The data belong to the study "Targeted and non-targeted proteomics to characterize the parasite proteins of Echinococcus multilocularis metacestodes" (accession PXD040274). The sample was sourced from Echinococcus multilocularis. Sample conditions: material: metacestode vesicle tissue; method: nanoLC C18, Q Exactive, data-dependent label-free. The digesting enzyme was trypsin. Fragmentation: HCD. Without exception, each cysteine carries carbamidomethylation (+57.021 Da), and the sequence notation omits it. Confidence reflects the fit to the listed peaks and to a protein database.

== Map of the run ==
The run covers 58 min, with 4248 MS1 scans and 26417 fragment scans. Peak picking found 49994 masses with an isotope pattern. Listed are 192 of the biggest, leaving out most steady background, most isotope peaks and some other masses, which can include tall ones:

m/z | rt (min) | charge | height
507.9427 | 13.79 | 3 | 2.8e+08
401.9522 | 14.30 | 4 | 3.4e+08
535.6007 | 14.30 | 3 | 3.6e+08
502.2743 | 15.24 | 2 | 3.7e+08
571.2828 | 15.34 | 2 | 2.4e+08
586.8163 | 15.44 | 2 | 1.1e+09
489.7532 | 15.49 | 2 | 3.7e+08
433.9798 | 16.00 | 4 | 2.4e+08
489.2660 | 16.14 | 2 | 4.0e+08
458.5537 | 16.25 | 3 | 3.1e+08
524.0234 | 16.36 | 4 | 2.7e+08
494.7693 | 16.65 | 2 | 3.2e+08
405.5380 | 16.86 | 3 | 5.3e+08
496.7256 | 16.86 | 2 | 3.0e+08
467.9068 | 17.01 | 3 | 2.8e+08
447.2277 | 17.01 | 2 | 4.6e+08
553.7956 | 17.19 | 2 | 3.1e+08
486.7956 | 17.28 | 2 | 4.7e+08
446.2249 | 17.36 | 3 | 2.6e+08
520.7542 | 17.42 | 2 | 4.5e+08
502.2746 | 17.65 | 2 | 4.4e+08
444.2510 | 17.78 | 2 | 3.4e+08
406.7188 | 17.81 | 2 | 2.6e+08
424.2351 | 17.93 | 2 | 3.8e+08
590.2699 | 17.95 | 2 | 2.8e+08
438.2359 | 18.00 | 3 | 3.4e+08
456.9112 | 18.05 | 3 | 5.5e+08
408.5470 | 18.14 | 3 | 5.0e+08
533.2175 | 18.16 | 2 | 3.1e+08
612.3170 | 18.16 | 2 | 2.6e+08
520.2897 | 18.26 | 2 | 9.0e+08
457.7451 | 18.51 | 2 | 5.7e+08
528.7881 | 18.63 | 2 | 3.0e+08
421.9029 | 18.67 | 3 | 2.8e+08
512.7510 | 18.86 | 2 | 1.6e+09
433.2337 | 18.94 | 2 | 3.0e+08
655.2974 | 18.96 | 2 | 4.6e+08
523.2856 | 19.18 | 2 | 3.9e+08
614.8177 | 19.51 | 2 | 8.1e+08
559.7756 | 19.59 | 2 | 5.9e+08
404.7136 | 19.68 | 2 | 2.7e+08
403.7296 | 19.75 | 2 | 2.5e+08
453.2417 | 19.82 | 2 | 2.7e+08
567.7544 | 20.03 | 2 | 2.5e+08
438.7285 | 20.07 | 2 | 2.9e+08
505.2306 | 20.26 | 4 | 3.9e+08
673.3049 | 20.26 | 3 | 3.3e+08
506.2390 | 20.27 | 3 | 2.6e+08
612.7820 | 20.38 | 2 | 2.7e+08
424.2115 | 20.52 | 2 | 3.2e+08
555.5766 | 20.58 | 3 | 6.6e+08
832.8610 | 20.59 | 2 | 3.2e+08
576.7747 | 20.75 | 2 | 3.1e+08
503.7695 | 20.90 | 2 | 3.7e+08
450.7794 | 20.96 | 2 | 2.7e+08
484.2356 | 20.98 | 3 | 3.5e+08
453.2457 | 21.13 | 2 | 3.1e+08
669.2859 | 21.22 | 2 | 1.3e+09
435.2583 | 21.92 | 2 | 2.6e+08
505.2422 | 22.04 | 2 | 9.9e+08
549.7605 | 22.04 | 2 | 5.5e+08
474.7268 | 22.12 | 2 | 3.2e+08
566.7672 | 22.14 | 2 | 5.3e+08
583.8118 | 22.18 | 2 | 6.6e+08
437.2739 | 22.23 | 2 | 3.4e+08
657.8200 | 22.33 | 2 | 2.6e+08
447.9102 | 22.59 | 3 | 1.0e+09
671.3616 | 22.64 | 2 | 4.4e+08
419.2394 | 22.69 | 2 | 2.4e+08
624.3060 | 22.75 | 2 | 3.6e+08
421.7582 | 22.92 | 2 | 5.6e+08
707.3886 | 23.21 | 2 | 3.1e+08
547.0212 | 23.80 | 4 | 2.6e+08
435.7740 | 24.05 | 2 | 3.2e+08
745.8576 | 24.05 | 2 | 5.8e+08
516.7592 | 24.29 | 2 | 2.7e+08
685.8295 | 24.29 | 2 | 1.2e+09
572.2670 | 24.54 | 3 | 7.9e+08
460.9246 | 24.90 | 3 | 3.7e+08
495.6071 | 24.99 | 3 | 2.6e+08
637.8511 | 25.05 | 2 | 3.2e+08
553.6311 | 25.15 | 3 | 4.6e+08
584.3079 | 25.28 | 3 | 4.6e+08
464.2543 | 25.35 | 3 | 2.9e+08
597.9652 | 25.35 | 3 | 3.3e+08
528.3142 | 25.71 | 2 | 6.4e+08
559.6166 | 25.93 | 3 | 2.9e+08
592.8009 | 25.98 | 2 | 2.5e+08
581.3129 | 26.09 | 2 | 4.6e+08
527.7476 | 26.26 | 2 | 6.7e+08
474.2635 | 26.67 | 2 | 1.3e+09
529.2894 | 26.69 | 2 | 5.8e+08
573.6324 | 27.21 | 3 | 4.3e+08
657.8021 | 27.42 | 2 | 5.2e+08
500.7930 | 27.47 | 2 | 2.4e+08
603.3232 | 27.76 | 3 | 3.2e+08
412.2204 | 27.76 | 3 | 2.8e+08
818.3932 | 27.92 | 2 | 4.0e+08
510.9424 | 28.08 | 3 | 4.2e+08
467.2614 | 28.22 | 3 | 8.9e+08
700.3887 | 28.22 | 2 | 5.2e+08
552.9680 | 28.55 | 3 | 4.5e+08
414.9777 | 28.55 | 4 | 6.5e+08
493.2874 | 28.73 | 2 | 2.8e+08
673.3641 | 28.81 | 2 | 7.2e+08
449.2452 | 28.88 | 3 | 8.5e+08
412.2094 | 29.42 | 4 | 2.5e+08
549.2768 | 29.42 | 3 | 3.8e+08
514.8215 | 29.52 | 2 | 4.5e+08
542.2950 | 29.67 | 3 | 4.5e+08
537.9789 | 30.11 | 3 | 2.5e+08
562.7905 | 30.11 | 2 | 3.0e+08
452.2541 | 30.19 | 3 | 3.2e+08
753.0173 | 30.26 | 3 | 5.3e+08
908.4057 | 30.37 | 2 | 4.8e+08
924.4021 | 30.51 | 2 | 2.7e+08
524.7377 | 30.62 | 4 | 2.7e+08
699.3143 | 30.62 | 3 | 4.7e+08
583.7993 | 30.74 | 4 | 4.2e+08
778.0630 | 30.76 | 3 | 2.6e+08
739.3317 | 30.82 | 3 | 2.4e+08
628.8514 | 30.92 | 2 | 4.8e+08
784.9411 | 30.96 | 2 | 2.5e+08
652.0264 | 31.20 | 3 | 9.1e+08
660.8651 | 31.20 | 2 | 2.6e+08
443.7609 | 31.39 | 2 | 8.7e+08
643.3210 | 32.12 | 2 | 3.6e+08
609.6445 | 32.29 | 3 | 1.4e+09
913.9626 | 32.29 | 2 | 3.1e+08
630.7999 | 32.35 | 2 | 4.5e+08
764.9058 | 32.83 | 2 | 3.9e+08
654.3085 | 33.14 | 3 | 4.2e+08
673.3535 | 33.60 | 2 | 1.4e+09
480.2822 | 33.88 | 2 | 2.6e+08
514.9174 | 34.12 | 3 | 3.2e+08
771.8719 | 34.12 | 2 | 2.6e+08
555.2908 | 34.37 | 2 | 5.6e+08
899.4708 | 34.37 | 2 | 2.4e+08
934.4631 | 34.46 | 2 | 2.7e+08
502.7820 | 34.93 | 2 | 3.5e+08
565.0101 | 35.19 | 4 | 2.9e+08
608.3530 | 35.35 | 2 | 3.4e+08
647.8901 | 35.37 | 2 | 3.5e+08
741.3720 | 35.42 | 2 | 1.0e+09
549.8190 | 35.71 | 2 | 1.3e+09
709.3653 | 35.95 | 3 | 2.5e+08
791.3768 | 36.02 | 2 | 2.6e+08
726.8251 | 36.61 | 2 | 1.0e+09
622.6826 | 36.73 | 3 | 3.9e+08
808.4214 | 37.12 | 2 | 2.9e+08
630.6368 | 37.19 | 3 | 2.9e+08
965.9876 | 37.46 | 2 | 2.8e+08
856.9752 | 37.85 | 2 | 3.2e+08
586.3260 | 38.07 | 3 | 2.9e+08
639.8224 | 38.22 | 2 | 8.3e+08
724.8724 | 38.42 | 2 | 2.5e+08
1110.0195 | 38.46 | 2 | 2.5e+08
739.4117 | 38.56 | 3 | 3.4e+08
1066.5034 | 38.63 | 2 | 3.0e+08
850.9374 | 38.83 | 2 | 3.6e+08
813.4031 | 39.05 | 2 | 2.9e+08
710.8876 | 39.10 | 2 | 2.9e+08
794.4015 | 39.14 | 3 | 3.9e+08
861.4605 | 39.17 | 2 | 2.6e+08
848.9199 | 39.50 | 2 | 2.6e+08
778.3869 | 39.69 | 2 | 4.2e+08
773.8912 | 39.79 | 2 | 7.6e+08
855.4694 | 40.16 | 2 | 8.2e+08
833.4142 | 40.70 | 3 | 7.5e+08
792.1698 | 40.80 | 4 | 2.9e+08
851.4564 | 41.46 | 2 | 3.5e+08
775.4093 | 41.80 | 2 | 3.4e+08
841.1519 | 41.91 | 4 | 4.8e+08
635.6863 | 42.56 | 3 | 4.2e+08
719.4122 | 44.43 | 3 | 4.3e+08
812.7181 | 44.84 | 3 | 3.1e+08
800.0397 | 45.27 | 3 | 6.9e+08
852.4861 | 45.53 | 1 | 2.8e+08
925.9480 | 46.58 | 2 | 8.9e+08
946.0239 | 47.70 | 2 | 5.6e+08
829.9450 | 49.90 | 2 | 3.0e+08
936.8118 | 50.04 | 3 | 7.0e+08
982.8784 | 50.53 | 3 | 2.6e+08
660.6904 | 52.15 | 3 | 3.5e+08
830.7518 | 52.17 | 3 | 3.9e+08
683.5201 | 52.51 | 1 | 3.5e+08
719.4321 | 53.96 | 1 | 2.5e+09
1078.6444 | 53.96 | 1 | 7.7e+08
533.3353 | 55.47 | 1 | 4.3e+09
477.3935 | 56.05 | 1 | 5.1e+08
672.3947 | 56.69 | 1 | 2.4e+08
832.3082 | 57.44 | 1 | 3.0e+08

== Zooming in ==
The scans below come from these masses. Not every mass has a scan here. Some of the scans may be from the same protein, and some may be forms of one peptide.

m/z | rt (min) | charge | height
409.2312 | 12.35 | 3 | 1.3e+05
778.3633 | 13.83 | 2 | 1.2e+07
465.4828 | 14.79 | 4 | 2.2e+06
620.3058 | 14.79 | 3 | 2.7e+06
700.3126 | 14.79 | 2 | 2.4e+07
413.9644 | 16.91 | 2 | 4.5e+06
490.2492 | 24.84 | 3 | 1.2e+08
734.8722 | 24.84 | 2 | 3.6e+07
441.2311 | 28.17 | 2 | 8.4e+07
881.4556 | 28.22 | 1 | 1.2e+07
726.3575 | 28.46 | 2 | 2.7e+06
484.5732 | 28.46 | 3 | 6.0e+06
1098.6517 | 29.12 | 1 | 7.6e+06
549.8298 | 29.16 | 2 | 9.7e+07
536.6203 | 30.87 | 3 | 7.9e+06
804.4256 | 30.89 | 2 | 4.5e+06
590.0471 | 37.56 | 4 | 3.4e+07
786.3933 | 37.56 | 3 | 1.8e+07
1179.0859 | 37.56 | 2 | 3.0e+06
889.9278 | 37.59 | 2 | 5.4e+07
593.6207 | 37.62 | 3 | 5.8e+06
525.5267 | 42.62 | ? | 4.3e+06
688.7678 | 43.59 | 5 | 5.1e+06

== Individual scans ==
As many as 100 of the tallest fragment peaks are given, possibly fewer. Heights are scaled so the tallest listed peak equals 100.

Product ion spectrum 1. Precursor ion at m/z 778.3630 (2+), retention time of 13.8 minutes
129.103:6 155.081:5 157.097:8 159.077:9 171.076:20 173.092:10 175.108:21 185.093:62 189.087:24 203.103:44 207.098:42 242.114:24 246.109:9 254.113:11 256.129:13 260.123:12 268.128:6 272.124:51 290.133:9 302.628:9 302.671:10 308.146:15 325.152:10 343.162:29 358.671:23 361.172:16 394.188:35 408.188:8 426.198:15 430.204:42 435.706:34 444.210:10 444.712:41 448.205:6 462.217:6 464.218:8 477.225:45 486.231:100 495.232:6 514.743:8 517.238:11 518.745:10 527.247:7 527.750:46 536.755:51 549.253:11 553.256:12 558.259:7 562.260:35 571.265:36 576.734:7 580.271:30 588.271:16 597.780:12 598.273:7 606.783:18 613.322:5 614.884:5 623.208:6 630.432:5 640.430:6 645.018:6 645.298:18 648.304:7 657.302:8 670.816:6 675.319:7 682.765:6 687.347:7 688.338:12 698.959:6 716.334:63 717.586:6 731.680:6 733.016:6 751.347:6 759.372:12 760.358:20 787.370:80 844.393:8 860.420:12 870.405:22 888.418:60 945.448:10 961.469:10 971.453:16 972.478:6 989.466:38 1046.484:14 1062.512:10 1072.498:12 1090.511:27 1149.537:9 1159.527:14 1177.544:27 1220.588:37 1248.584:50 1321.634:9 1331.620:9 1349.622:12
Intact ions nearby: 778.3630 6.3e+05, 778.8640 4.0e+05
Peak assignments:
internal AT-H2O 155.081
internal AS 159.077
internal AT 173.092
internal TT-CO 175.108
internal TT-H2O 185.093
y(2)-H2O 189.087
internal TT 203.103
y(2) 207.098
internal TSA-H2O 242.114
internal TSA 260.123
y(3)-H2O 290.133
y(3) 308.146
b(8) 2+ 358.671
y(4)-H2O 361.172
b(9) 2+ 394.188
b(4) 430.204
b(10)-H2O 2+ 435.706
b(10) 2+ 444.712
y(5)-H2O 448.205
b(11)-H2O 2+ 486.231
b(11) 2+ 495.232
b(5) 517.238
b(12)-H2O 2+ 536.755
y(6)-H2O 549.253
b(13)-H2O 2+ 580.271
b(6) 588.271
b(7) 645.298
b(15) 2+ 675.319
a(8) 688.338
b(8) 716.334
y(8)-H2O 751.347
a(9) 759.372
b(9) 787.370
a(10) 860.420
b(10)-H2O 870.405
b(10) 888.418
a(11) 961.469
b(11)-H2O 971.453
b(11) 989.466
a(12) 1062.512
b(12)-H2O 1072.498
b(12) 1090.511
b(13)-H2O 1159.527
b(13) 1177.544
a(14) 1220.588
b(14) 1248.584
a(15) 1321.634
b(15)-H2O 1331.620
b(15) 1349.622
Top candidate: RASDSAGAATTTSATTS
Assignment confidence: 0.99

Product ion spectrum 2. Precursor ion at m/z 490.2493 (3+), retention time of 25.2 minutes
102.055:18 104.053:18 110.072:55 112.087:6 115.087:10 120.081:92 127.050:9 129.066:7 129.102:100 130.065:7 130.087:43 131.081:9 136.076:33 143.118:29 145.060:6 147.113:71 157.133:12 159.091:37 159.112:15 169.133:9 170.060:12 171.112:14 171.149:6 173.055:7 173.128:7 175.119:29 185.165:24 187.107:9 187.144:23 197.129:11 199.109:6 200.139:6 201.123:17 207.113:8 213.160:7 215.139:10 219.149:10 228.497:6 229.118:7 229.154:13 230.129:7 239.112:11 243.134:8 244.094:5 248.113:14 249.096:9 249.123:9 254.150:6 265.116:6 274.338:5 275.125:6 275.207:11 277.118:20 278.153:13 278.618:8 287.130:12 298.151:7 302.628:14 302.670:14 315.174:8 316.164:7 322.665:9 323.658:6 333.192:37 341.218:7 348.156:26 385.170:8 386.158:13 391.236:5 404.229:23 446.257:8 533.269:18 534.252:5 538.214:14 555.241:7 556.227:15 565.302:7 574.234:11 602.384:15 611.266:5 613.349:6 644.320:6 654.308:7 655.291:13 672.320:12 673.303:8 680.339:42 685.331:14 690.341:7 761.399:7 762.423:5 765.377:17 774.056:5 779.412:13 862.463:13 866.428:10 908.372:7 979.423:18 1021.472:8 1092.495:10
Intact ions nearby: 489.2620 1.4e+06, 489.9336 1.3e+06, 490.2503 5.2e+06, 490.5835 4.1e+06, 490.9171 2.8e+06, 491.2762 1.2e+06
Peak assignments:
imm E 102.055
imm H 110.072
imm F 120.081
y(1)-H2O 129.102
y(1)-NH3 130.087
y(1) 147.113
imm W 159.091
b(2)-H2O 248.113
b(2)-NH3 249.096
b(5)-H2O 2+ 287.130
y(2)-NH3 316.164
y(2) 333.192
internal FEA 348.156
b(3)-H2O 385.170
b(3)-NH3 386.158
y(3) 404.229
y(4) 533.269
b(5)-NH3 574.234
b(6)-H2O 672.320
b(6)-NH3 673.303
y(5) 680.339
y(6)-H2O 761.399
y(6) 779.412
Top candidate: QHHTSVVFEAWK
Assignment confidence: 0.99

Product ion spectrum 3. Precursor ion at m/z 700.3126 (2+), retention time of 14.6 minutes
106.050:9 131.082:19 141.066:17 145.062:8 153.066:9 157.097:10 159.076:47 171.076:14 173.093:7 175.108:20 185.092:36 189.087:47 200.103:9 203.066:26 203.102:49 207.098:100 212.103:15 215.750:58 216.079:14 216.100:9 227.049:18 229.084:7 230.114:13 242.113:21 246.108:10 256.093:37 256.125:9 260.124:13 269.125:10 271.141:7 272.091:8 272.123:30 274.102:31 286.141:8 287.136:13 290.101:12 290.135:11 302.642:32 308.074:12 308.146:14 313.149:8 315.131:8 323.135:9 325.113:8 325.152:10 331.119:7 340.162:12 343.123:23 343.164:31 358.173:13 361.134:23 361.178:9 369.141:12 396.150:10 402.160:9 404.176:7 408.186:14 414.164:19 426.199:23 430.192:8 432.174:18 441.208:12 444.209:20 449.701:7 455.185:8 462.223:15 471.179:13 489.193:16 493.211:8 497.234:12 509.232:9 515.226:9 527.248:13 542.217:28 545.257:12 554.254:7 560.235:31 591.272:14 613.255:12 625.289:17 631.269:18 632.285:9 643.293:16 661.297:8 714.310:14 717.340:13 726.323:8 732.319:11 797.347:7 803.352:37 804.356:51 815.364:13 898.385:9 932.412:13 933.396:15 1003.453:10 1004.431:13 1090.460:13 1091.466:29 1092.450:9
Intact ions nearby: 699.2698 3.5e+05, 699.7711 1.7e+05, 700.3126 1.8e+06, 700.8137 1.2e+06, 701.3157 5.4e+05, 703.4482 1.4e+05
Relative to scan 1, this peptide measures about 156.10 Da lighter. Shared peaks include that scan's y(2) and y(3). Moved by the same mass: scan 1's b(4) to 274.102 (b(3) here), b(5) to 361.134 (b(4) here), b(6) to 432.174 (b(5) here), b(7) to 489.193 (b(6) here), b(8) to 560.235 (b(7) here).
Peak assignments:
y(1) 106.050
a(2) 131.082
b(2)-H2O 141.066
b(2) 159.076
y(2)-H2O 189.087
internal AGA 200.103
y(2) 207.098
internal SAG 216.100
internal TSA-H2O 242.113
a(3) 246.108
b(3)-H2O 256.093
internal TSA 260.124
internal AGAA 271.141
b(3) 274.102
internal SAGA 287.136
internal SDS 290.101
y(3)-H2O 290.135
y(3) 308.146
b(4)-H2O 343.123
b(4) 361.134
y(4)-H2O 361.178
a(5) 404.176
b(5)-H2O 414.164
b(5) 432.174
b(6)-H2O 471.179
b(6) 489.193
b(7)-H2O 542.217
b(7) 560.235
b(8)-H2O 613.255
b(8) 631.269
b(9)-H2O 714.310
b(9) 732.319
b(10)-H2O 815.364
b(12)-H2O 1003.453
Top candidate: ASDSAGAATTTSATTS
Assignment confidence: 0.99

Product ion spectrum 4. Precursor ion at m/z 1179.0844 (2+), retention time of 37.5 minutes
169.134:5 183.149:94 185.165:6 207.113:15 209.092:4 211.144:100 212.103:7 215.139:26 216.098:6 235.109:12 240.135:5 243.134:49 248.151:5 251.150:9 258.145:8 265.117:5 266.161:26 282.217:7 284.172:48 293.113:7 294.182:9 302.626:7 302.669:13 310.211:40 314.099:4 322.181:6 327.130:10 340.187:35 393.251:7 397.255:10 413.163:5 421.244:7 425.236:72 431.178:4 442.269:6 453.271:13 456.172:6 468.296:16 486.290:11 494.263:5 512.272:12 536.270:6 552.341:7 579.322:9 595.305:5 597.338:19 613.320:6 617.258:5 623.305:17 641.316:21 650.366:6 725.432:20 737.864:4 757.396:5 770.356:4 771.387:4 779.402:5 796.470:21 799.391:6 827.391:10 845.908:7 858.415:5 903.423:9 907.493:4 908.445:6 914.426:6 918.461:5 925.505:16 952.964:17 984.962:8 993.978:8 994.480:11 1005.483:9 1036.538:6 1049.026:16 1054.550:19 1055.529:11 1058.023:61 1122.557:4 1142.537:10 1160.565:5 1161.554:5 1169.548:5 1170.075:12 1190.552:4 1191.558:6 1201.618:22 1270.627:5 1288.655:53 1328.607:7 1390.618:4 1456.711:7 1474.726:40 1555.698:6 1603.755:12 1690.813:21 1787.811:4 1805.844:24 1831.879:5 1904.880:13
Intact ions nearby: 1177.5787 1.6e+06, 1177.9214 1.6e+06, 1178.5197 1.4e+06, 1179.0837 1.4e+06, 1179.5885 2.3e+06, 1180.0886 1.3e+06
Peak assignments:
internal PI-CO 183.149
internal SF-CO 207.113
internal PI 211.144
a(2) 215.139
internal SF 235.109
internal KE-H2O 240.135
b(2) 243.134
internal LH 251.150
internal KE 258.145
y(2)-H2O 266.161
y(2) 284.172
internal PIV 310.211
b(3)-H2O 322.181
b(3) 340.187
y(3) 397.255
internal VDSE 431.178
internal KEAL 442.269
b(4) 453.271
y(4) 468.296
internal PIVDS 512.272
b(5) 552.341
y(5)-H2O 579.322
y(5) 597.338
internal PIVDSE 641.316
y(6) 725.432
y(12) 2+ 737.864
y(7) 796.470
y(14) 2+ 845.908
y(15) 2+ 903.423
y(8)-H2O 907.493
y(8) 925.505
y(16) 2+ 952.964
y(9)-H2O 1036.538
y(18)-H2O 2+ 1049.026
y(9) 1054.550
y(18) 2+ 1058.023
y(19) 2+ 1122.557
parent-H2O 2+ 1170.075
y(10) 1201.618
y(11)-H2O 1270.627
y(11) 1288.655
y(12)-H2O 1456.711
y(12) 1474.726
y(13) 1603.755
y(14) 1690.813
y(15)-H2O 1787.811
y(15) 1805.844
y(16) 1904.880
Top candidate: IEPIVDSEWSFEEAKEALHK
Assignment confidence: 0.99

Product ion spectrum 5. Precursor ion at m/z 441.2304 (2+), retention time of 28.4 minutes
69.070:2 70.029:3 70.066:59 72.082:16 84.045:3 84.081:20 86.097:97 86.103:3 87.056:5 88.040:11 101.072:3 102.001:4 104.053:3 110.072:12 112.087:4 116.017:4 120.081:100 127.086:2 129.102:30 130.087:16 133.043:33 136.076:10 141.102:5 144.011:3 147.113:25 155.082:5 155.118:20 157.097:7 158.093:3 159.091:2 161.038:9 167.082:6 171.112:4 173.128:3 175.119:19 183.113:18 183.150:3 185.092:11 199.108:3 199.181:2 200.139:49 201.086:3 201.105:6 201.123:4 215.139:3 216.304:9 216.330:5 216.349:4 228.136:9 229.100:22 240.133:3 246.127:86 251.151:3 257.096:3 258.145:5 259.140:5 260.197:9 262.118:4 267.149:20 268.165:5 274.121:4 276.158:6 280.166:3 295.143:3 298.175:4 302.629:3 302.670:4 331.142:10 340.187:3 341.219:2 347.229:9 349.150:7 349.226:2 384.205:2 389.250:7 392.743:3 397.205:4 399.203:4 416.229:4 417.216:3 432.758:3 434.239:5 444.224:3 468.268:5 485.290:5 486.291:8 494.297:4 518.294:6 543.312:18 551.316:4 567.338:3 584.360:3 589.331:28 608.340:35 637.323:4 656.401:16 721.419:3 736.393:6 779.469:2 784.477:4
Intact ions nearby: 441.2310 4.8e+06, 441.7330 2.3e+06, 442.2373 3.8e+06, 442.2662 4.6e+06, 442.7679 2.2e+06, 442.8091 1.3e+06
Peak assignments:
imm K-NH3 84.081
imm L/I 86.097
imm F 120.081
y(1)-H2O 129.102
y(1)-NH3 130.087
a(1) 133.043
y(1) 147.113
internal LG 171.112
internal SL-CO 173.128
internal SL-H2O 183.113
internal SL 201.123
internal LGG 228.136
a(2) 246.127
y(2) 260.197
internal GGF 262.118
b(2) 274.121
y(5) 2+ 276.158
b(3) 331.142
y(3) 347.229
internal GGFS 349.150
y(4) 494.297
y(5) 551.316
y(6) 608.340
y(7) 721.419
Top candidate: CLGGFSLK
Assignment confidence: 0.99

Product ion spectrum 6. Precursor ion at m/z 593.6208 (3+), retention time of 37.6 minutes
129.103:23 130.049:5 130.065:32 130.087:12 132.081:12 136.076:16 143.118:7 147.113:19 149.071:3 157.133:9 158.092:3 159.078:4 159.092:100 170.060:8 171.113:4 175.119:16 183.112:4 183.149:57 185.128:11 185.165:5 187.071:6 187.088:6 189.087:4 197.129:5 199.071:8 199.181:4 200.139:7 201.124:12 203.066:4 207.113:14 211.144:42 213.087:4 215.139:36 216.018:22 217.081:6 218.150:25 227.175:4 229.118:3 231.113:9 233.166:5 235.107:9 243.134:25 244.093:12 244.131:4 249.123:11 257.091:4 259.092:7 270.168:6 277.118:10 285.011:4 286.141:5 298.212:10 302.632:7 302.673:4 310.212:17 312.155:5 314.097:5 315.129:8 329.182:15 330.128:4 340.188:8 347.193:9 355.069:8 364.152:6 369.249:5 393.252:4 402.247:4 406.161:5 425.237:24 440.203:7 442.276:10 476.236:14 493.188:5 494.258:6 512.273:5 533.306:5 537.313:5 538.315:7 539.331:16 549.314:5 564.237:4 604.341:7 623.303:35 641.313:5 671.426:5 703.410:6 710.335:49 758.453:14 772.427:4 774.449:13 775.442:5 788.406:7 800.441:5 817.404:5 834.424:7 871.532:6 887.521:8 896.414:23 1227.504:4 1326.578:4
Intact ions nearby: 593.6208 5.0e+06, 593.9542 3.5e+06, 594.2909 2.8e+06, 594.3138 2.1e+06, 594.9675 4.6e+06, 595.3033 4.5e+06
Against scan 4, this peptide measures about 578.31 Da lighter. Shared peaks include that scan's b(2) and b(3). Shifted by that mass: scan 4's y(6) to 147.113 (y(1) here), y(7) to 218.150 (y(2) here), y(8) to 347.193 (y(3) here), y(9) to 476.236 (y(4) here), y(10) to 623.303 (y(5) here).
Peak assignments:
y(1)-H2O 129.103
y(1)-NH3 130.087
y(1) 147.113
imm W 159.092
y(2)-H2O 200.139
y(2)-NH3 201.124
a(2) 215.139
y(2) 218.150
b(2) 243.134
internal PIV 310.212
y(5) 2+ 312.155
y(3)-H2O 329.182
internal EEA 330.128
b(3) 340.188
y(3) 347.193
internal SFE 364.152
internal FEE 406.161
internal PIVD 425.237
y(4) 476.236
internal PIVDS 512.273
y(5) 623.303
internal PIVDSE 641.313
y(6) 710.335
y(7) 896.414
y(11) 1326.578
Top candidate: IEPIVDSEWSFEEAK
Assignment confidence: 0.99

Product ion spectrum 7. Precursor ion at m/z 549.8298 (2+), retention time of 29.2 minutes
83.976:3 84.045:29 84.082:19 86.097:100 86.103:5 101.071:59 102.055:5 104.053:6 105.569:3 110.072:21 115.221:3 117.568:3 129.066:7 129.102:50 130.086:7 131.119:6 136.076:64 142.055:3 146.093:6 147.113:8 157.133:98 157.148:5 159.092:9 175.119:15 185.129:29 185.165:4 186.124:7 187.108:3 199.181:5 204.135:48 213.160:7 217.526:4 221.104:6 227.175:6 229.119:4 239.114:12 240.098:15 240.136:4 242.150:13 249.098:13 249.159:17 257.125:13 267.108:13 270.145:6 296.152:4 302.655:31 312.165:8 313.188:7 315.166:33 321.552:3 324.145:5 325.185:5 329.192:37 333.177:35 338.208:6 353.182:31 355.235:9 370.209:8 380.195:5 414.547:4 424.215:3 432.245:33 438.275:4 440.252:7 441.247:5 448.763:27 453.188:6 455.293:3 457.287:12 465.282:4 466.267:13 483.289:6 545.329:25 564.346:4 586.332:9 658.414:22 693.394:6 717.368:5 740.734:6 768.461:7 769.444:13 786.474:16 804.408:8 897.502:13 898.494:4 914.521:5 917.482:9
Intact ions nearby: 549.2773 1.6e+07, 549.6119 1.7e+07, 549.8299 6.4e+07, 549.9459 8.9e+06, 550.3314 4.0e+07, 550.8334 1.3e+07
Peak assignments:
imm E-H2O 84.045
imm K-NH3 84.082
imm L/I 86.097
imm Q 101.071
imm E 102.055
y(1)-H2O 129.102
y(1)-NH3 130.086
y(1) 147.113
a(2) 157.133
b(2) 185.129
internal LV-CO 185.165
y(2)-H2O 186.124
y(2)-NH3 187.108
internal LL-CO 199.181
y(2) 204.135
internal LV 213.160
internal LL 227.175
internal VE 229.119
internal LQ 242.150
internal QQ 257.125
b(3) 313.188
y(3)-H2O 315.166
y(3) 333.177
internal QLL 355.235
internal LQQ 370.209
b(4)-NH3 424.215
y(4) 432.245
b(4) 441.247
y(8)-H2O 2+ 448.763
internal LQQL 483.289
y(5) 545.329
y(6) 658.414
y(7)-H2O 768.461
y(7)-NH3 769.444
y(7) 786.474
y(8)-NH3 897.502
y(8) 914.521
Top candidate: ALQQLLVEGK
Assignment confidence: 0.99
Likely also present: YLEHWLSMEKPGR, charge 3, m/z 549.28; its peaks: y(1) 175.119, y(3) 329.192, y(4) 457.287, y(5) 586.332, y(6) 717.368, y(7) 804.408

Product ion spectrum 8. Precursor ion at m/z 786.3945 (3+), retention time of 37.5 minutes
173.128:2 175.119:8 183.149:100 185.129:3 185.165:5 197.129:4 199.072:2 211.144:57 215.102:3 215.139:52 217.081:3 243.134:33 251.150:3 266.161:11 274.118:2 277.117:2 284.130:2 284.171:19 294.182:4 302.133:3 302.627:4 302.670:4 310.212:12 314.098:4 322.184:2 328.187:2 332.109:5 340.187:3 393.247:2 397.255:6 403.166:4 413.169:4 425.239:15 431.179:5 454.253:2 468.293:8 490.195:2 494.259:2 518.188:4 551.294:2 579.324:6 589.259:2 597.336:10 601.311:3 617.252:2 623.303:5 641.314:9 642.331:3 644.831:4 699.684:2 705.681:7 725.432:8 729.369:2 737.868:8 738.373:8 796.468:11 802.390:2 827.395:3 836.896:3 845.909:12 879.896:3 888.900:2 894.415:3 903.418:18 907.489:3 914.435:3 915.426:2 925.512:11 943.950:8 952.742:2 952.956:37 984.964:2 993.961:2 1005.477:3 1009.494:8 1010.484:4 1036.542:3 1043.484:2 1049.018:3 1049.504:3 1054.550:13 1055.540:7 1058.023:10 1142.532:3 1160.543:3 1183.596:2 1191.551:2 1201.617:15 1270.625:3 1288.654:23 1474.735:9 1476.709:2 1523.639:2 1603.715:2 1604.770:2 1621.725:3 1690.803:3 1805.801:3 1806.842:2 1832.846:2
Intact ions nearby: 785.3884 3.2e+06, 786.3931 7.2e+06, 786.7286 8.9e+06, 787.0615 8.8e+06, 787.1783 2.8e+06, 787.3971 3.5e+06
Same neutral mass as scan 4, in a different charge state and at about the same time. The peaks in common include scan 4's y(11), y(12), y(12) 2+, y(14), y(14) 2+, y(15) 2+, y(16) 2+ and y(18) 2+.
Peak assignments:
internal PI-CO 183.149
internal AL 185.129
internal SE-H2O 199.072
internal PI 211.144
internal VD 215.102
a(2) 215.139
internal SE 217.081
b(2) 243.134
internal LH 251.150
y(2)-H2O 266.161
internal WS 274.118
internal FE 277.117
y(2) 284.171
internal VDS 302.133
internal PIV 310.212
internal DSE-H2O 314.098
internal IVD 328.187
internal DSE 332.109
b(3) 340.187
y(3) 397.255
internal PIVD 425.239
internal VDSE 431.179
y(8)-H2O 2+ 454.253
y(4) 468.293
internal SEWS 490.195
internal DSEW 518.188
y(5)-H2O 579.324
y(5) 597.336
y(10) 2+ 601.311
internal PIVDSE 641.314
y(11) 2+ 644.831
y(18) 3+ 705.681
y(6) 725.432
y(12) 2+ 737.868
y(12) 2+ 13C 738.373
y(7) 796.468
y(13) 2+ 802.390
y(14)-H2O 2+ 836.896
y(14) 2+ 845.909
y(15)-H2O 2+ 894.415
y(15) 2+ 903.418
y(8)-H2O 907.489
y(8) 925.512
y(16)-H2O 2+ 943.950
y(16) 2+ 952.956
y(17) 2+ 1009.494
y(9)-H2O 1036.542
y(18)-H2O 2+ 1049.018
y(18)-NH3 2+ 1049.504
y(9) 1054.550
y(18) 2+ 1058.023
y(10)-H2O 1183.596
y(10) 1201.617
y(11) 1288.654
y(12) 1474.735
y(14) 1690.803
Top candidate: IEPIVDSEWSFEEAKEALHK
Assignment confidence: 0.99

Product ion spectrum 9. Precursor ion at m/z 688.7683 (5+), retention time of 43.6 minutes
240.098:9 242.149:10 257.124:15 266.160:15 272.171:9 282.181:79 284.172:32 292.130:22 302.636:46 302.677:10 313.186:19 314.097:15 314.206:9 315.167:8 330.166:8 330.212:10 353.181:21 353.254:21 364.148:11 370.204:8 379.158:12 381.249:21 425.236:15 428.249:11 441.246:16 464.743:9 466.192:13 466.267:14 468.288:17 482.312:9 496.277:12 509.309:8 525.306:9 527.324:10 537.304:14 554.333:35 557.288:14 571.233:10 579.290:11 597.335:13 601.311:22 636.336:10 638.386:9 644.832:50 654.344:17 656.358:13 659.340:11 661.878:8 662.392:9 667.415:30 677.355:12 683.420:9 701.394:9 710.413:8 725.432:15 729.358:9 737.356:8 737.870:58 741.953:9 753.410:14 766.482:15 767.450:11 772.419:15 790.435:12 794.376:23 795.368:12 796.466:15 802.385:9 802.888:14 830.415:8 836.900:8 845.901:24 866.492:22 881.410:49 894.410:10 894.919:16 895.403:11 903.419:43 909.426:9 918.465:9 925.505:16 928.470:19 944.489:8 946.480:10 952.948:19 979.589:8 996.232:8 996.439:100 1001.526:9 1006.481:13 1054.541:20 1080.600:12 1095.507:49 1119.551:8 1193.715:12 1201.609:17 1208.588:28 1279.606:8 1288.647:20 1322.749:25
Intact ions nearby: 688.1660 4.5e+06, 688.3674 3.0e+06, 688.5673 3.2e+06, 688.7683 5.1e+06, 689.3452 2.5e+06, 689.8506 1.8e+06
Peak assignments:
y(7) 3+ 266.160
y(2) 284.172
b(3) 313.186
internal EGK 315.167
internal SFE 364.148
internal LQQ 370.204
internal PIVD 425.236
internal EGKI 428.249
b(4) 441.246
y(4) 468.288
b(5)-NH3 537.304
b(5) 554.333
y(5) 597.335
y(10) 2+ 601.311
y(11) 2+ 644.832
b(12) 2+ 661.878
b(6) 667.415
b(13) 2+ 710.413
y(6) 725.432
y(12)-NH3 2+ 729.358
y(12) 2+ 737.870
b(7) 766.482
y(7) 796.466
y(13) 2+ 802.385
y(13) 2+ 13C 802.888
y(14)-H2O 2+ 836.900
y(14) 2+ 845.901
y(15)-H2O 2+ 894.410
y(15)-NH3 2+ 894.919
y(15) 2+ 903.419
y(8) 925.505
y(16) 2+ 952.948
y(9) 1054.541
b(11) 1193.715
y(10) 1201.609
y(11) 1288.647
b(12) 1322.749
Top candidate: ALQQLLVEGKIEPIVDSEWSFEEAKEALHK picked at isotope +3
Assignment confidence: 0.99

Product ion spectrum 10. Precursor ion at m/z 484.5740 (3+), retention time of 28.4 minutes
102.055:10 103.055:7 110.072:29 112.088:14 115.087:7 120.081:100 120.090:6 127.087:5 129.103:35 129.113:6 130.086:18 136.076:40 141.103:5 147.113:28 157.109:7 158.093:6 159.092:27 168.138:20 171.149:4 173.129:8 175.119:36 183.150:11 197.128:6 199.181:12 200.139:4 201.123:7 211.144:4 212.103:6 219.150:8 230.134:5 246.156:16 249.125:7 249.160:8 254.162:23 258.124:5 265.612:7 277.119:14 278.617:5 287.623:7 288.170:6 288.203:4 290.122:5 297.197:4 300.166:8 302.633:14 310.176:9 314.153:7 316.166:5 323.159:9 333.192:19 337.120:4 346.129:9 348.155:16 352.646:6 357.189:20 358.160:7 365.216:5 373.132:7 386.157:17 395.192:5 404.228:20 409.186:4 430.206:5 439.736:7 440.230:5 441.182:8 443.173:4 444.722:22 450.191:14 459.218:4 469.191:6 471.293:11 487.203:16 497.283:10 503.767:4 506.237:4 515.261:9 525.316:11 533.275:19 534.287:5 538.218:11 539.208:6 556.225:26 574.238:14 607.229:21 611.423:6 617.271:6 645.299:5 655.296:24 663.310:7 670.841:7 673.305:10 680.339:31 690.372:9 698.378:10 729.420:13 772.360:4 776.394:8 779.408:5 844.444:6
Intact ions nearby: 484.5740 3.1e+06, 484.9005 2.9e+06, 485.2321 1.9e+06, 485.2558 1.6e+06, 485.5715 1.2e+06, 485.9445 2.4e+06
Compared with scan 2, the neutral mass is about 17.03 Da lighter. The peaks in common include scan 2's y(1), y(2), y(3), y(4), y(5) and y(6).
Peak assignments:
imm E 102.055
imm H 110.072
imm F 120.081
y(1)-H2O 129.103
y(1)-NH3 130.086
y(1) 147.113
imm W 159.092
b(5)-H2O 2+ 278.617
b(5) 2+ 287.623
y(2)-NH3 316.166
y(2) 333.192
internal FEA 348.155
a(3) 358.160
b(3) 386.157
y(3) 404.228
y(7) 2+ 439.736
b(4)-H2O 469.191
b(4) 487.203
y(4)-H2O 515.261
y(4) 533.275
b(5)-H2O 556.225
b(5) 574.238
b(6)-H2O 655.296
y(5)-NH3 663.310
y(11) 2+ 670.841
b(6) 673.305
y(5) 680.339
y(6) 779.408
Top candidate: [Gln->pyro-Glu]-QHHTSVVFEAWK
Assignment confidence: 0.99

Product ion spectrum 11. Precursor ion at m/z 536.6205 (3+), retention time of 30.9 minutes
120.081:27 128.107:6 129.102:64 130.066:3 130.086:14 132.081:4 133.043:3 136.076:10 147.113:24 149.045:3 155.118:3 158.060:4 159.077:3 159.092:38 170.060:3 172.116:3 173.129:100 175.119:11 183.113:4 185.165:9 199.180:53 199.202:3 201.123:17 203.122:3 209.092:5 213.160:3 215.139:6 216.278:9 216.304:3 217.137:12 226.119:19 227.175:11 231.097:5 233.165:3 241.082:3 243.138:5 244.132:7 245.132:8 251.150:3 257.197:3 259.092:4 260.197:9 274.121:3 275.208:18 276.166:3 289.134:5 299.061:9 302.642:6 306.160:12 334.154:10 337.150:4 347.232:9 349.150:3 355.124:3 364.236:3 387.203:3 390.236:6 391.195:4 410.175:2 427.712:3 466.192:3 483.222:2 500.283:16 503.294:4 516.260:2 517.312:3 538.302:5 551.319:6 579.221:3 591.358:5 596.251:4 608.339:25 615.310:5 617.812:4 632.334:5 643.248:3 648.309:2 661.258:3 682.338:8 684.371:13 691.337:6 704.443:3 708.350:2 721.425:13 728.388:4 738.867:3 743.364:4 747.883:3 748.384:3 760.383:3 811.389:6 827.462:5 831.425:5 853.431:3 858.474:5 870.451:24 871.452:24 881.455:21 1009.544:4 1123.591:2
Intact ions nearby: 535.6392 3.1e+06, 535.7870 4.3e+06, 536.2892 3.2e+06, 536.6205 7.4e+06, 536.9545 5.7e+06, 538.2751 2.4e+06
Compared with scan 5, this peptide measures about 726.39 Da heavier. Recurring here: that scan's y(1), y(2), y(3), y(5), y(5) 2+, y(6) and y(7).
Peak assignments:
imm F 120.081
y(1)-H2O 129.102
y(1)-NH3 130.086
imm C(cam) 133.043
y(1) 147.113
a(2) 199.180
b(2) 227.175
y(2) 260.197
y(5) 2+ 276.166
y(3) 347.232
internal GGFS 349.150
internal NKCL 516.260
y(5) 551.319
y(6) 608.339
y(11)-H2O 2+ 617.812
y(12)-H2O 2+ 682.338
y(12) 2+ 691.337
y(7) 721.425
y(13)-H2O 2+ 738.867
y(13) 2+ 747.883
y(13) 2+ 13C 748.384
y(8) 881.455
y(9) 1009.544
y(10) 1123.591
Top candidate: LLEENKCLGGFSLK
Assignment confidence: 0.99

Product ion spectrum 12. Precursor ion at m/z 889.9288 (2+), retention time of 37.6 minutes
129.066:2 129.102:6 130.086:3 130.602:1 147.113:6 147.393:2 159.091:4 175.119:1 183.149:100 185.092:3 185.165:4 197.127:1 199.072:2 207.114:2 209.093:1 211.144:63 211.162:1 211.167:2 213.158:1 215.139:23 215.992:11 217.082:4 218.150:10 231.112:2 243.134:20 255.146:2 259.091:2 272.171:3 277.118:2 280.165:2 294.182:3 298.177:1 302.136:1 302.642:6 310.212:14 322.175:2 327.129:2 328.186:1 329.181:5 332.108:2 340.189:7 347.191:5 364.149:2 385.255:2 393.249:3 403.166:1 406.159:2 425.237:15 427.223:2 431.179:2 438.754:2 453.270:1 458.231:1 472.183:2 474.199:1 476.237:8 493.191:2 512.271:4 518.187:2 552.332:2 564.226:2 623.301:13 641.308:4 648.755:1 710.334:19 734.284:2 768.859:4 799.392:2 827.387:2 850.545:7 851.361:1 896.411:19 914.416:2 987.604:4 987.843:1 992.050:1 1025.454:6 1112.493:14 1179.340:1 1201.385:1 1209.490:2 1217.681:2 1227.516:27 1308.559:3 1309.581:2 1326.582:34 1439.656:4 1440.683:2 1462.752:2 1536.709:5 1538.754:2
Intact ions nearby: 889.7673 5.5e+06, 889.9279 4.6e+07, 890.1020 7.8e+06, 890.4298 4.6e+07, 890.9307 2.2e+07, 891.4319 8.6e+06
The same neutral mass as scan 6, at another charge and at about the same time. Shared peaks include that scan's y(1), y(2), y(3), y(4), y(5), y(6), y(7) and y(11).
Peak assignments:
y(1)-H2O 129.102
y(1)-NH3 130.086
y(1) 147.113
imm W 159.091
internal PI-CO 183.149
internal IV-CO 185.165
internal SE-H2O 199.072
internal PI 211.144
internal IV 213.158
a(2) 215.139
internal SE 217.082
y(2) 218.150
b(2) 243.134
internal EE 259.091
internal FE 277.118
internal VDS 302.136
internal PIV 310.212
b(3)-H2O 322.175
internal IVD 328.186
y(3)-H2O 329.181
internal DSE 332.108
b(3) 340.189
y(3) 347.191
internal SFE 364.149
internal FEE 406.159
internal PIVD 425.237
internal VDSE 431.179
b(4) 453.270
y(4)-H2O 458.231
y(4) 476.237
internal SFEE 493.191
internal PIVDS 512.271
internal DSEW 518.187
b(5) 552.332
y(5) 623.301
internal PIVDSE 641.308
y(6) 710.334
y(13) 2+ 768.859
y(7) 896.411
y(8) 1025.454
y(9) 1112.493
y(10)-H2O 1209.490
y(10) 1227.516
y(11)-H2O 1308.559
y(11) 1326.582
y(12) 1439.656
y(13) 1536.709
Top candidate: IEPIVDSEWSFEEAK
Assignment confidence: 0.99

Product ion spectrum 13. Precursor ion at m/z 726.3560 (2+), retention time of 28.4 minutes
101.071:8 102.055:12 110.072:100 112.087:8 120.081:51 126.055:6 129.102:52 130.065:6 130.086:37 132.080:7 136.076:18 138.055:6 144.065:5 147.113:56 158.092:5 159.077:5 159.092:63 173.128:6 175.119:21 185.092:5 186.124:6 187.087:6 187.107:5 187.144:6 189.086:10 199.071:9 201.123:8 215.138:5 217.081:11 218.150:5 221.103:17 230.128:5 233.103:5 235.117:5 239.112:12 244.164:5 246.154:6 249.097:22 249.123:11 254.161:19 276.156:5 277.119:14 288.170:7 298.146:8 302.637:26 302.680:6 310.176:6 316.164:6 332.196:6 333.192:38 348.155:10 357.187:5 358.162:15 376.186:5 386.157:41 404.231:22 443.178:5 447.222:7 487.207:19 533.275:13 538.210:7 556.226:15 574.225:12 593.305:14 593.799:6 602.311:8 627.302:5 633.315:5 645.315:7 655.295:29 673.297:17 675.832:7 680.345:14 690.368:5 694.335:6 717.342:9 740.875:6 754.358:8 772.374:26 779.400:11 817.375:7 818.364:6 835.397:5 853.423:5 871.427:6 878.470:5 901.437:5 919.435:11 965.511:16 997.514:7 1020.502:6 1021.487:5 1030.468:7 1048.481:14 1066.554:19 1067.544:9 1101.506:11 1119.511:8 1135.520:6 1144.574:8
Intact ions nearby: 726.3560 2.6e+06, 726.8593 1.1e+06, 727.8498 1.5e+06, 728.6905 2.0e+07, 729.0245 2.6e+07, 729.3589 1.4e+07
The same neutral mass as scan 10, at another charge and at about the same time. Recurring here: that scan's b(4), b(6), y(1), y(2), y(3), y(4), y(5) and y(6).
Peak assignments:
imm Q 101.071
imm E 102.055
imm H 110.072
imm F 120.081
y(1)-H2O 129.102
y(1)-NH3 130.086
y(1) 147.113
imm W 159.092
internal SV 187.107
internal TS 189.086
a(2) 221.103
internal HT 239.112
b(2) 249.097
internal FE-CO 249.123
internal FE 277.119
y(2)-NH3 316.164
y(2) 333.192
internal FEA 348.155
a(3) 358.162
internal VFE 376.186
b(3) 386.157
y(3) 404.231
internal VFEA 447.222
b(4) 487.207
y(4) 533.275
b(5)-H2O 556.226
y(10)-H2O 2+ 593.305
y(10)-NH3 2+ 593.799
y(10) 2+ 602.311
b(6)-H2O 655.295
b(6) 673.297
y(5) 680.345
parent-H2O 2+ 717.342
b(7)-H2O 754.358
b(7) 772.374
y(6) 779.400
y(7) 878.470
b(8)-H2O 901.437
b(8) 919.435
y(8) 965.511
b(9)-H2O 1030.468
b(9) 1048.481
y(9) 1066.554
b(10)-H2O 1101.506
b(10) 1119.511
Top candidate: [Gln->pyro-Glu]-QHHTSVVFEAWK
Assignment confidence: 0.99

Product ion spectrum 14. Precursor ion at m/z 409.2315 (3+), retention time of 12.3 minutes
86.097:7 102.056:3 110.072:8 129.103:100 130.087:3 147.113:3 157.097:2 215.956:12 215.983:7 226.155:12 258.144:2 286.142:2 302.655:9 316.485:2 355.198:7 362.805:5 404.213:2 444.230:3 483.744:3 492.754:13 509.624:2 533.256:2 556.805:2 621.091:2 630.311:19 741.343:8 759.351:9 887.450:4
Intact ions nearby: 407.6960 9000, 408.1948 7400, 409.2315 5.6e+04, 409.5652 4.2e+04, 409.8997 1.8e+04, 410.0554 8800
Peak assignments:
imm L/I 86.097
imm E 102.056
y(1)-H2O 129.103
y(1)-NH3 130.087
y(1) 147.113
y(2)-H2O 258.144
internal PKE 355.198
y(3) 404.213
y(7) 2+ 444.230
y(8)-H2O 2+ 483.744
y(8) 2+ 492.754
y(4) 533.256
y(9) 2+ 556.805
y(5) 630.311
y(6)-H2O 741.343
y(6) 759.351
y(7) 887.450
Top candidate: LKPKEPEQEK
Assignment confidence: 0.99

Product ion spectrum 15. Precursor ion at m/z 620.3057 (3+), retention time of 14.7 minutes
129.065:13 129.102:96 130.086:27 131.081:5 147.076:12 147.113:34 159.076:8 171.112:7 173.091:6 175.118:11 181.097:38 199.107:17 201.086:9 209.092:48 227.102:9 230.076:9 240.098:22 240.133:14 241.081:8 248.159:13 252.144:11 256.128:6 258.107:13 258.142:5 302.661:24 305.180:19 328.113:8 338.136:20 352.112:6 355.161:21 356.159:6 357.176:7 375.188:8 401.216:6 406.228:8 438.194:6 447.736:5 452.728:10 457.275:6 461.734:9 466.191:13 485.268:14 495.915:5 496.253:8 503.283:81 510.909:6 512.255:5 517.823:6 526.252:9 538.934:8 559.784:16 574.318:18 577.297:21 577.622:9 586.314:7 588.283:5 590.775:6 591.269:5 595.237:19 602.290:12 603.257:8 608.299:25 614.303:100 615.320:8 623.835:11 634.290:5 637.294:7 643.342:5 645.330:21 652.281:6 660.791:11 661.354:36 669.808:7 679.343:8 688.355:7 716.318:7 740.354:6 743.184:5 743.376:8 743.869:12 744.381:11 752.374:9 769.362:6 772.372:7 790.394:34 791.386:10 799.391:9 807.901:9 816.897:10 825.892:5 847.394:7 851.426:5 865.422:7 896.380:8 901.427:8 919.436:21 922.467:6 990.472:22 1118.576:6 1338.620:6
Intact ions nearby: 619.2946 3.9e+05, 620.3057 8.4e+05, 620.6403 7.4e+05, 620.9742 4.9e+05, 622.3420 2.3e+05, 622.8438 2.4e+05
Peak assignments:
y(1)-H2O 129.102
y(1)-NH3 130.086
internal SA-CO 131.081
y(1) 147.113
internal SA 159.076
internal AE-CO 173.091
a(2) 199.107
internal AE 201.086
b(2)-H2O 209.092
b(2) 227.102
internal EQ-H2O 240.098
internal EK-H2O 240.133
y(2) 248.159
y(5) 2+ 252.144
internal SAP 256.128
internal EQ 258.107
internal EK 258.142
y(3) 305.180
b(3)-H2O 338.136
internal PEQ 355.161
internal SAPT 357.176
y(4) 406.228
internal EKKA 457.275
b(8)-H2O 2+ 461.734
b(4)-H2O 466.191
y(5)-H2O 485.268
y(5) 503.283
b(9)-H2O 2+ 526.252
y(11) 2+ 559.784
y(6) 574.318
b(10)-H2O 2+ 590.775
b(10)-NH3 2+ 591.269
b(5)-H2O 595.237
parent-H2O 3+ 614.303
y(12)-NH3 2+ 615.320
y(12) 2+ 623.835
b(11)-H2O 2+ 634.290
y(7)-H2O 643.342
y(7) 661.354
b(12)-H2O 2+ 669.808
y(13)-H2O 2+ 679.343
y(13) 2+ 688.355
y(14)-H2O 2+ 743.376
y(14)-NH3 2+ 743.869
y(14) 2+ 752.374
b(14)-NH3 2+ 769.362
y(8)-H2O 772.372
y(8) 790.394
y(15)-H2O 2+ 807.901
y(15) 2+ 816.897
b(7)-H2O 851.426
y(16) 2+ 865.422
y(9)-H2O 901.427
y(9) 919.436
b(8)-H2O 922.467
y(10) 990.472
y(11) 1118.576
b(12)-H2O 1338.620
Top candidate: EPEQEKKAEESAPTGTK
Assignment confidence: 0.99

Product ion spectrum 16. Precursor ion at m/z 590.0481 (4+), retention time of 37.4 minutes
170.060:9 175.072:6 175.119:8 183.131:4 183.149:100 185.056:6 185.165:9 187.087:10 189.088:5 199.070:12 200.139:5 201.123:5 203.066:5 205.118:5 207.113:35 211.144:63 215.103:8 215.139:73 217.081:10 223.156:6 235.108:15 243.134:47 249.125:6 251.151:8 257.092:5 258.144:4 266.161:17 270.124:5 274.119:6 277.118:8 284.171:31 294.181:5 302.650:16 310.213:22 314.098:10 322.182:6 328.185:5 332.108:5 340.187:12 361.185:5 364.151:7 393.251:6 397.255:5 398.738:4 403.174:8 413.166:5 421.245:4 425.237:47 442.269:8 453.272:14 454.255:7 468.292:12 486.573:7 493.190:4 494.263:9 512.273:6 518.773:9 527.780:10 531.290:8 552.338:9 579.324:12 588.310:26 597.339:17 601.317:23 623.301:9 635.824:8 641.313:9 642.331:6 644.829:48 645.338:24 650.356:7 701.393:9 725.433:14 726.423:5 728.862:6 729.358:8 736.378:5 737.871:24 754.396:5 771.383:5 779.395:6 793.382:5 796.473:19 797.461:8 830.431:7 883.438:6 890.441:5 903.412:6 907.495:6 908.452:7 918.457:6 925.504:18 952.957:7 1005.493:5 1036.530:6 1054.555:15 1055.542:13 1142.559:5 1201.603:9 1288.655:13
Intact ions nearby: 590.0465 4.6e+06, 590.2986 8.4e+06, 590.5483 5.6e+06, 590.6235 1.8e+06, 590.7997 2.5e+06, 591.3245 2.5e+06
The same neutral mass as scan 8, at another charge and at about the same time. Shared peaks include scan 8's y(9), y(10), y(10) 2+, y(11), y(11) 2+, y(12) 2+, y(15) 2+ and y(16) 2+.
Peak assignments:
internal DS-CO 175.072
internal PI-CO 183.149
internal DS-H2O 185.056
internal SE-CO 189.088
internal SE-H2O 199.070
internal AK 200.139
internal DS 203.066
internal SF-CO 207.113
internal PI 211.144
internal VD 215.103
a(2) 215.139
internal SE 217.081
internal LH-CO 223.156
internal SF 235.108
b(2) 243.134
internal FE-CO 249.125
internal LH 251.151
internal KE 258.144
y(7) 3+ 266.161
internal WS 274.119
internal FE 277.118
y(2) 284.171
internal PIV 310.213
internal DSE-H2O 314.098
b(3)-H2O 322.182
internal IVD 328.185
internal DSE 332.108
b(3) 340.187
internal SFE 364.151
y(3) 397.255
y(7) 2+ 398.738
internal PIVD 425.237
internal KEAL 442.269
b(4) 453.272
y(8)-H2O 2+ 454.255
y(4) 468.292
internal SFEE 493.190
internal PIVDS 512.273
y(9)-H2O 2+ 518.773
y(9) 2+ 527.780
b(5) 552.338
y(5)-H2O 579.324
y(5) 597.339
y(10) 2+ 601.317
y(11)-H2O 2+ 635.824
internal PIVDSE 641.313
y(11) 2+ 644.829
y(6) 725.433
y(12)-H2O 2+ 728.862
y(12)-NH3 2+ 729.358
b(7)-H2O 736.378
y(12) 2+ 737.871
b(7) 754.396
y(13)-H2O 2+ 793.382
y(7) 796.473
b(8) 883.438
y(15) 2+ 903.412
y(8)-H2O 907.495
y(8) 925.504
y(16) 2+ 952.957
y(9)-H2O 1036.530
y(9) 1054.555
y(10) 1201.603
y(11) 1288.655
Top candidate: IEPIVDSEWSFEEAKEALHK
Assignment confidence: 0.99

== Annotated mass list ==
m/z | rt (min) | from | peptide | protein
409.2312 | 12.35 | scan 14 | LKPKEPEQEK | Synaptic vesicle membrane protein VAT 1 (A0A068YH49)
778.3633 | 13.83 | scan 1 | RASDSAGAATTTSATTS | Synaptic vesicle membrane protein VAT 1 (A0A068YH49)
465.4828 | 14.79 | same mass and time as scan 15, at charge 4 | EPEQEKKAEESAPTGTK | Synaptic vesicle membrane protein VAT 1 (A0A068YH49)
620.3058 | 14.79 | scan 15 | EPEQEKKAEESAPTGTK | Synaptic vesicle membrane protein VAT 1 (A0A068YH49)
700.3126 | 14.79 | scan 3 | ASDSAGAATTTSATTS | Synaptic vesicle membrane protein VAT 1 (A0A068YH49)
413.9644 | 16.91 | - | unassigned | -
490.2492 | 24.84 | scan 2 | QHHTSVVFEAWK | Synaptic vesicle membrane protein VAT 1 (A0A068YH49)
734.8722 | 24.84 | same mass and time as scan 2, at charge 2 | QHHTSVVFEAWK | Synaptic vesicle membrane protein VAT 1 (A0A068YH49)
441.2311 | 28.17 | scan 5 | CLGGFSLK | Synaptic vesicle membrane protein VAT 1 (A0A068YH49)
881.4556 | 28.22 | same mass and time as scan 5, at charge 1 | CLGGFSLK | Synaptic vesicle membrane protein VAT 1 (A0A068YH49)
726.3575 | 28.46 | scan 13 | [Gln->pyro-Glu]-QHHTSVVFEAWK | Synaptic vesicle membrane protein VAT 1 (A0A068YH49)
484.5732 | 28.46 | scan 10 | [Gln->pyro-Glu]-QHHTSVVFEAWK | Synaptic vesicle membrane protein VAT 1 (A0A068YH49)
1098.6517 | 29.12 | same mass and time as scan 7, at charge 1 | ALQQLLVEGK | Synaptic vesicle membrane protein VAT 1 (A0A068YH49)
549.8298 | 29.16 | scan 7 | ALQQLLVEGK | Synaptic vesicle membrane protein VAT 1 (A0A068YH49)
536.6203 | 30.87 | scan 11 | LLEENKCLGGFSLK | Synaptic vesicle membrane protein VAT 1 (A0A068YH49)
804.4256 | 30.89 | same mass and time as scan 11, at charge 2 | LLEENKCLGGFSLK | Synaptic vesicle membrane protein VAT 1 (A0A068YH49)
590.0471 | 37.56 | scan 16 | IEPIVDSEWSFEEAKEALHK | Synaptic vesicle membrane protein VAT 1 (A0A068YH49)
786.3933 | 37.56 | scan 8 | IEPIVDSEWSFEEAKEALHK | Synaptic vesicle membrane protein VAT 1 (A0A068YH49)
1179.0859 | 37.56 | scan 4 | IEPIVDSEWSFEEAKEALHK | Synaptic vesicle membrane protein VAT 1 (A0A068YH49)
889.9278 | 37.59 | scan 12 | IEPIVDSEWSFEEAK | Synaptic vesicle membrane protein VAT 1 (A0A068YH49)
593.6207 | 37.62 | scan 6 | IEPIVDSEWSFEEAK | Synaptic vesicle membrane protein VAT 1 (A0A068YH49)
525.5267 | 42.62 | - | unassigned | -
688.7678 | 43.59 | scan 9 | ALQQLLVEGKIEPIVDSEWSFEEAKEALHK picked at isotope +3 | Synaptic vesicle membrane protein VAT 1 (A0A068YH49)

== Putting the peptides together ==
- Scans 1, 2, 3, 4, 5, 6, 7, 8, 9, 10, 11, 12, 13, 14, 15 and 16: 11 peptides of Synaptic vesicle membrane protein VAT 1 (EmuJ_000935200, A0A068YH49). These scans cover residues 325-338, 344-385 and 401-438 of its 438 residues.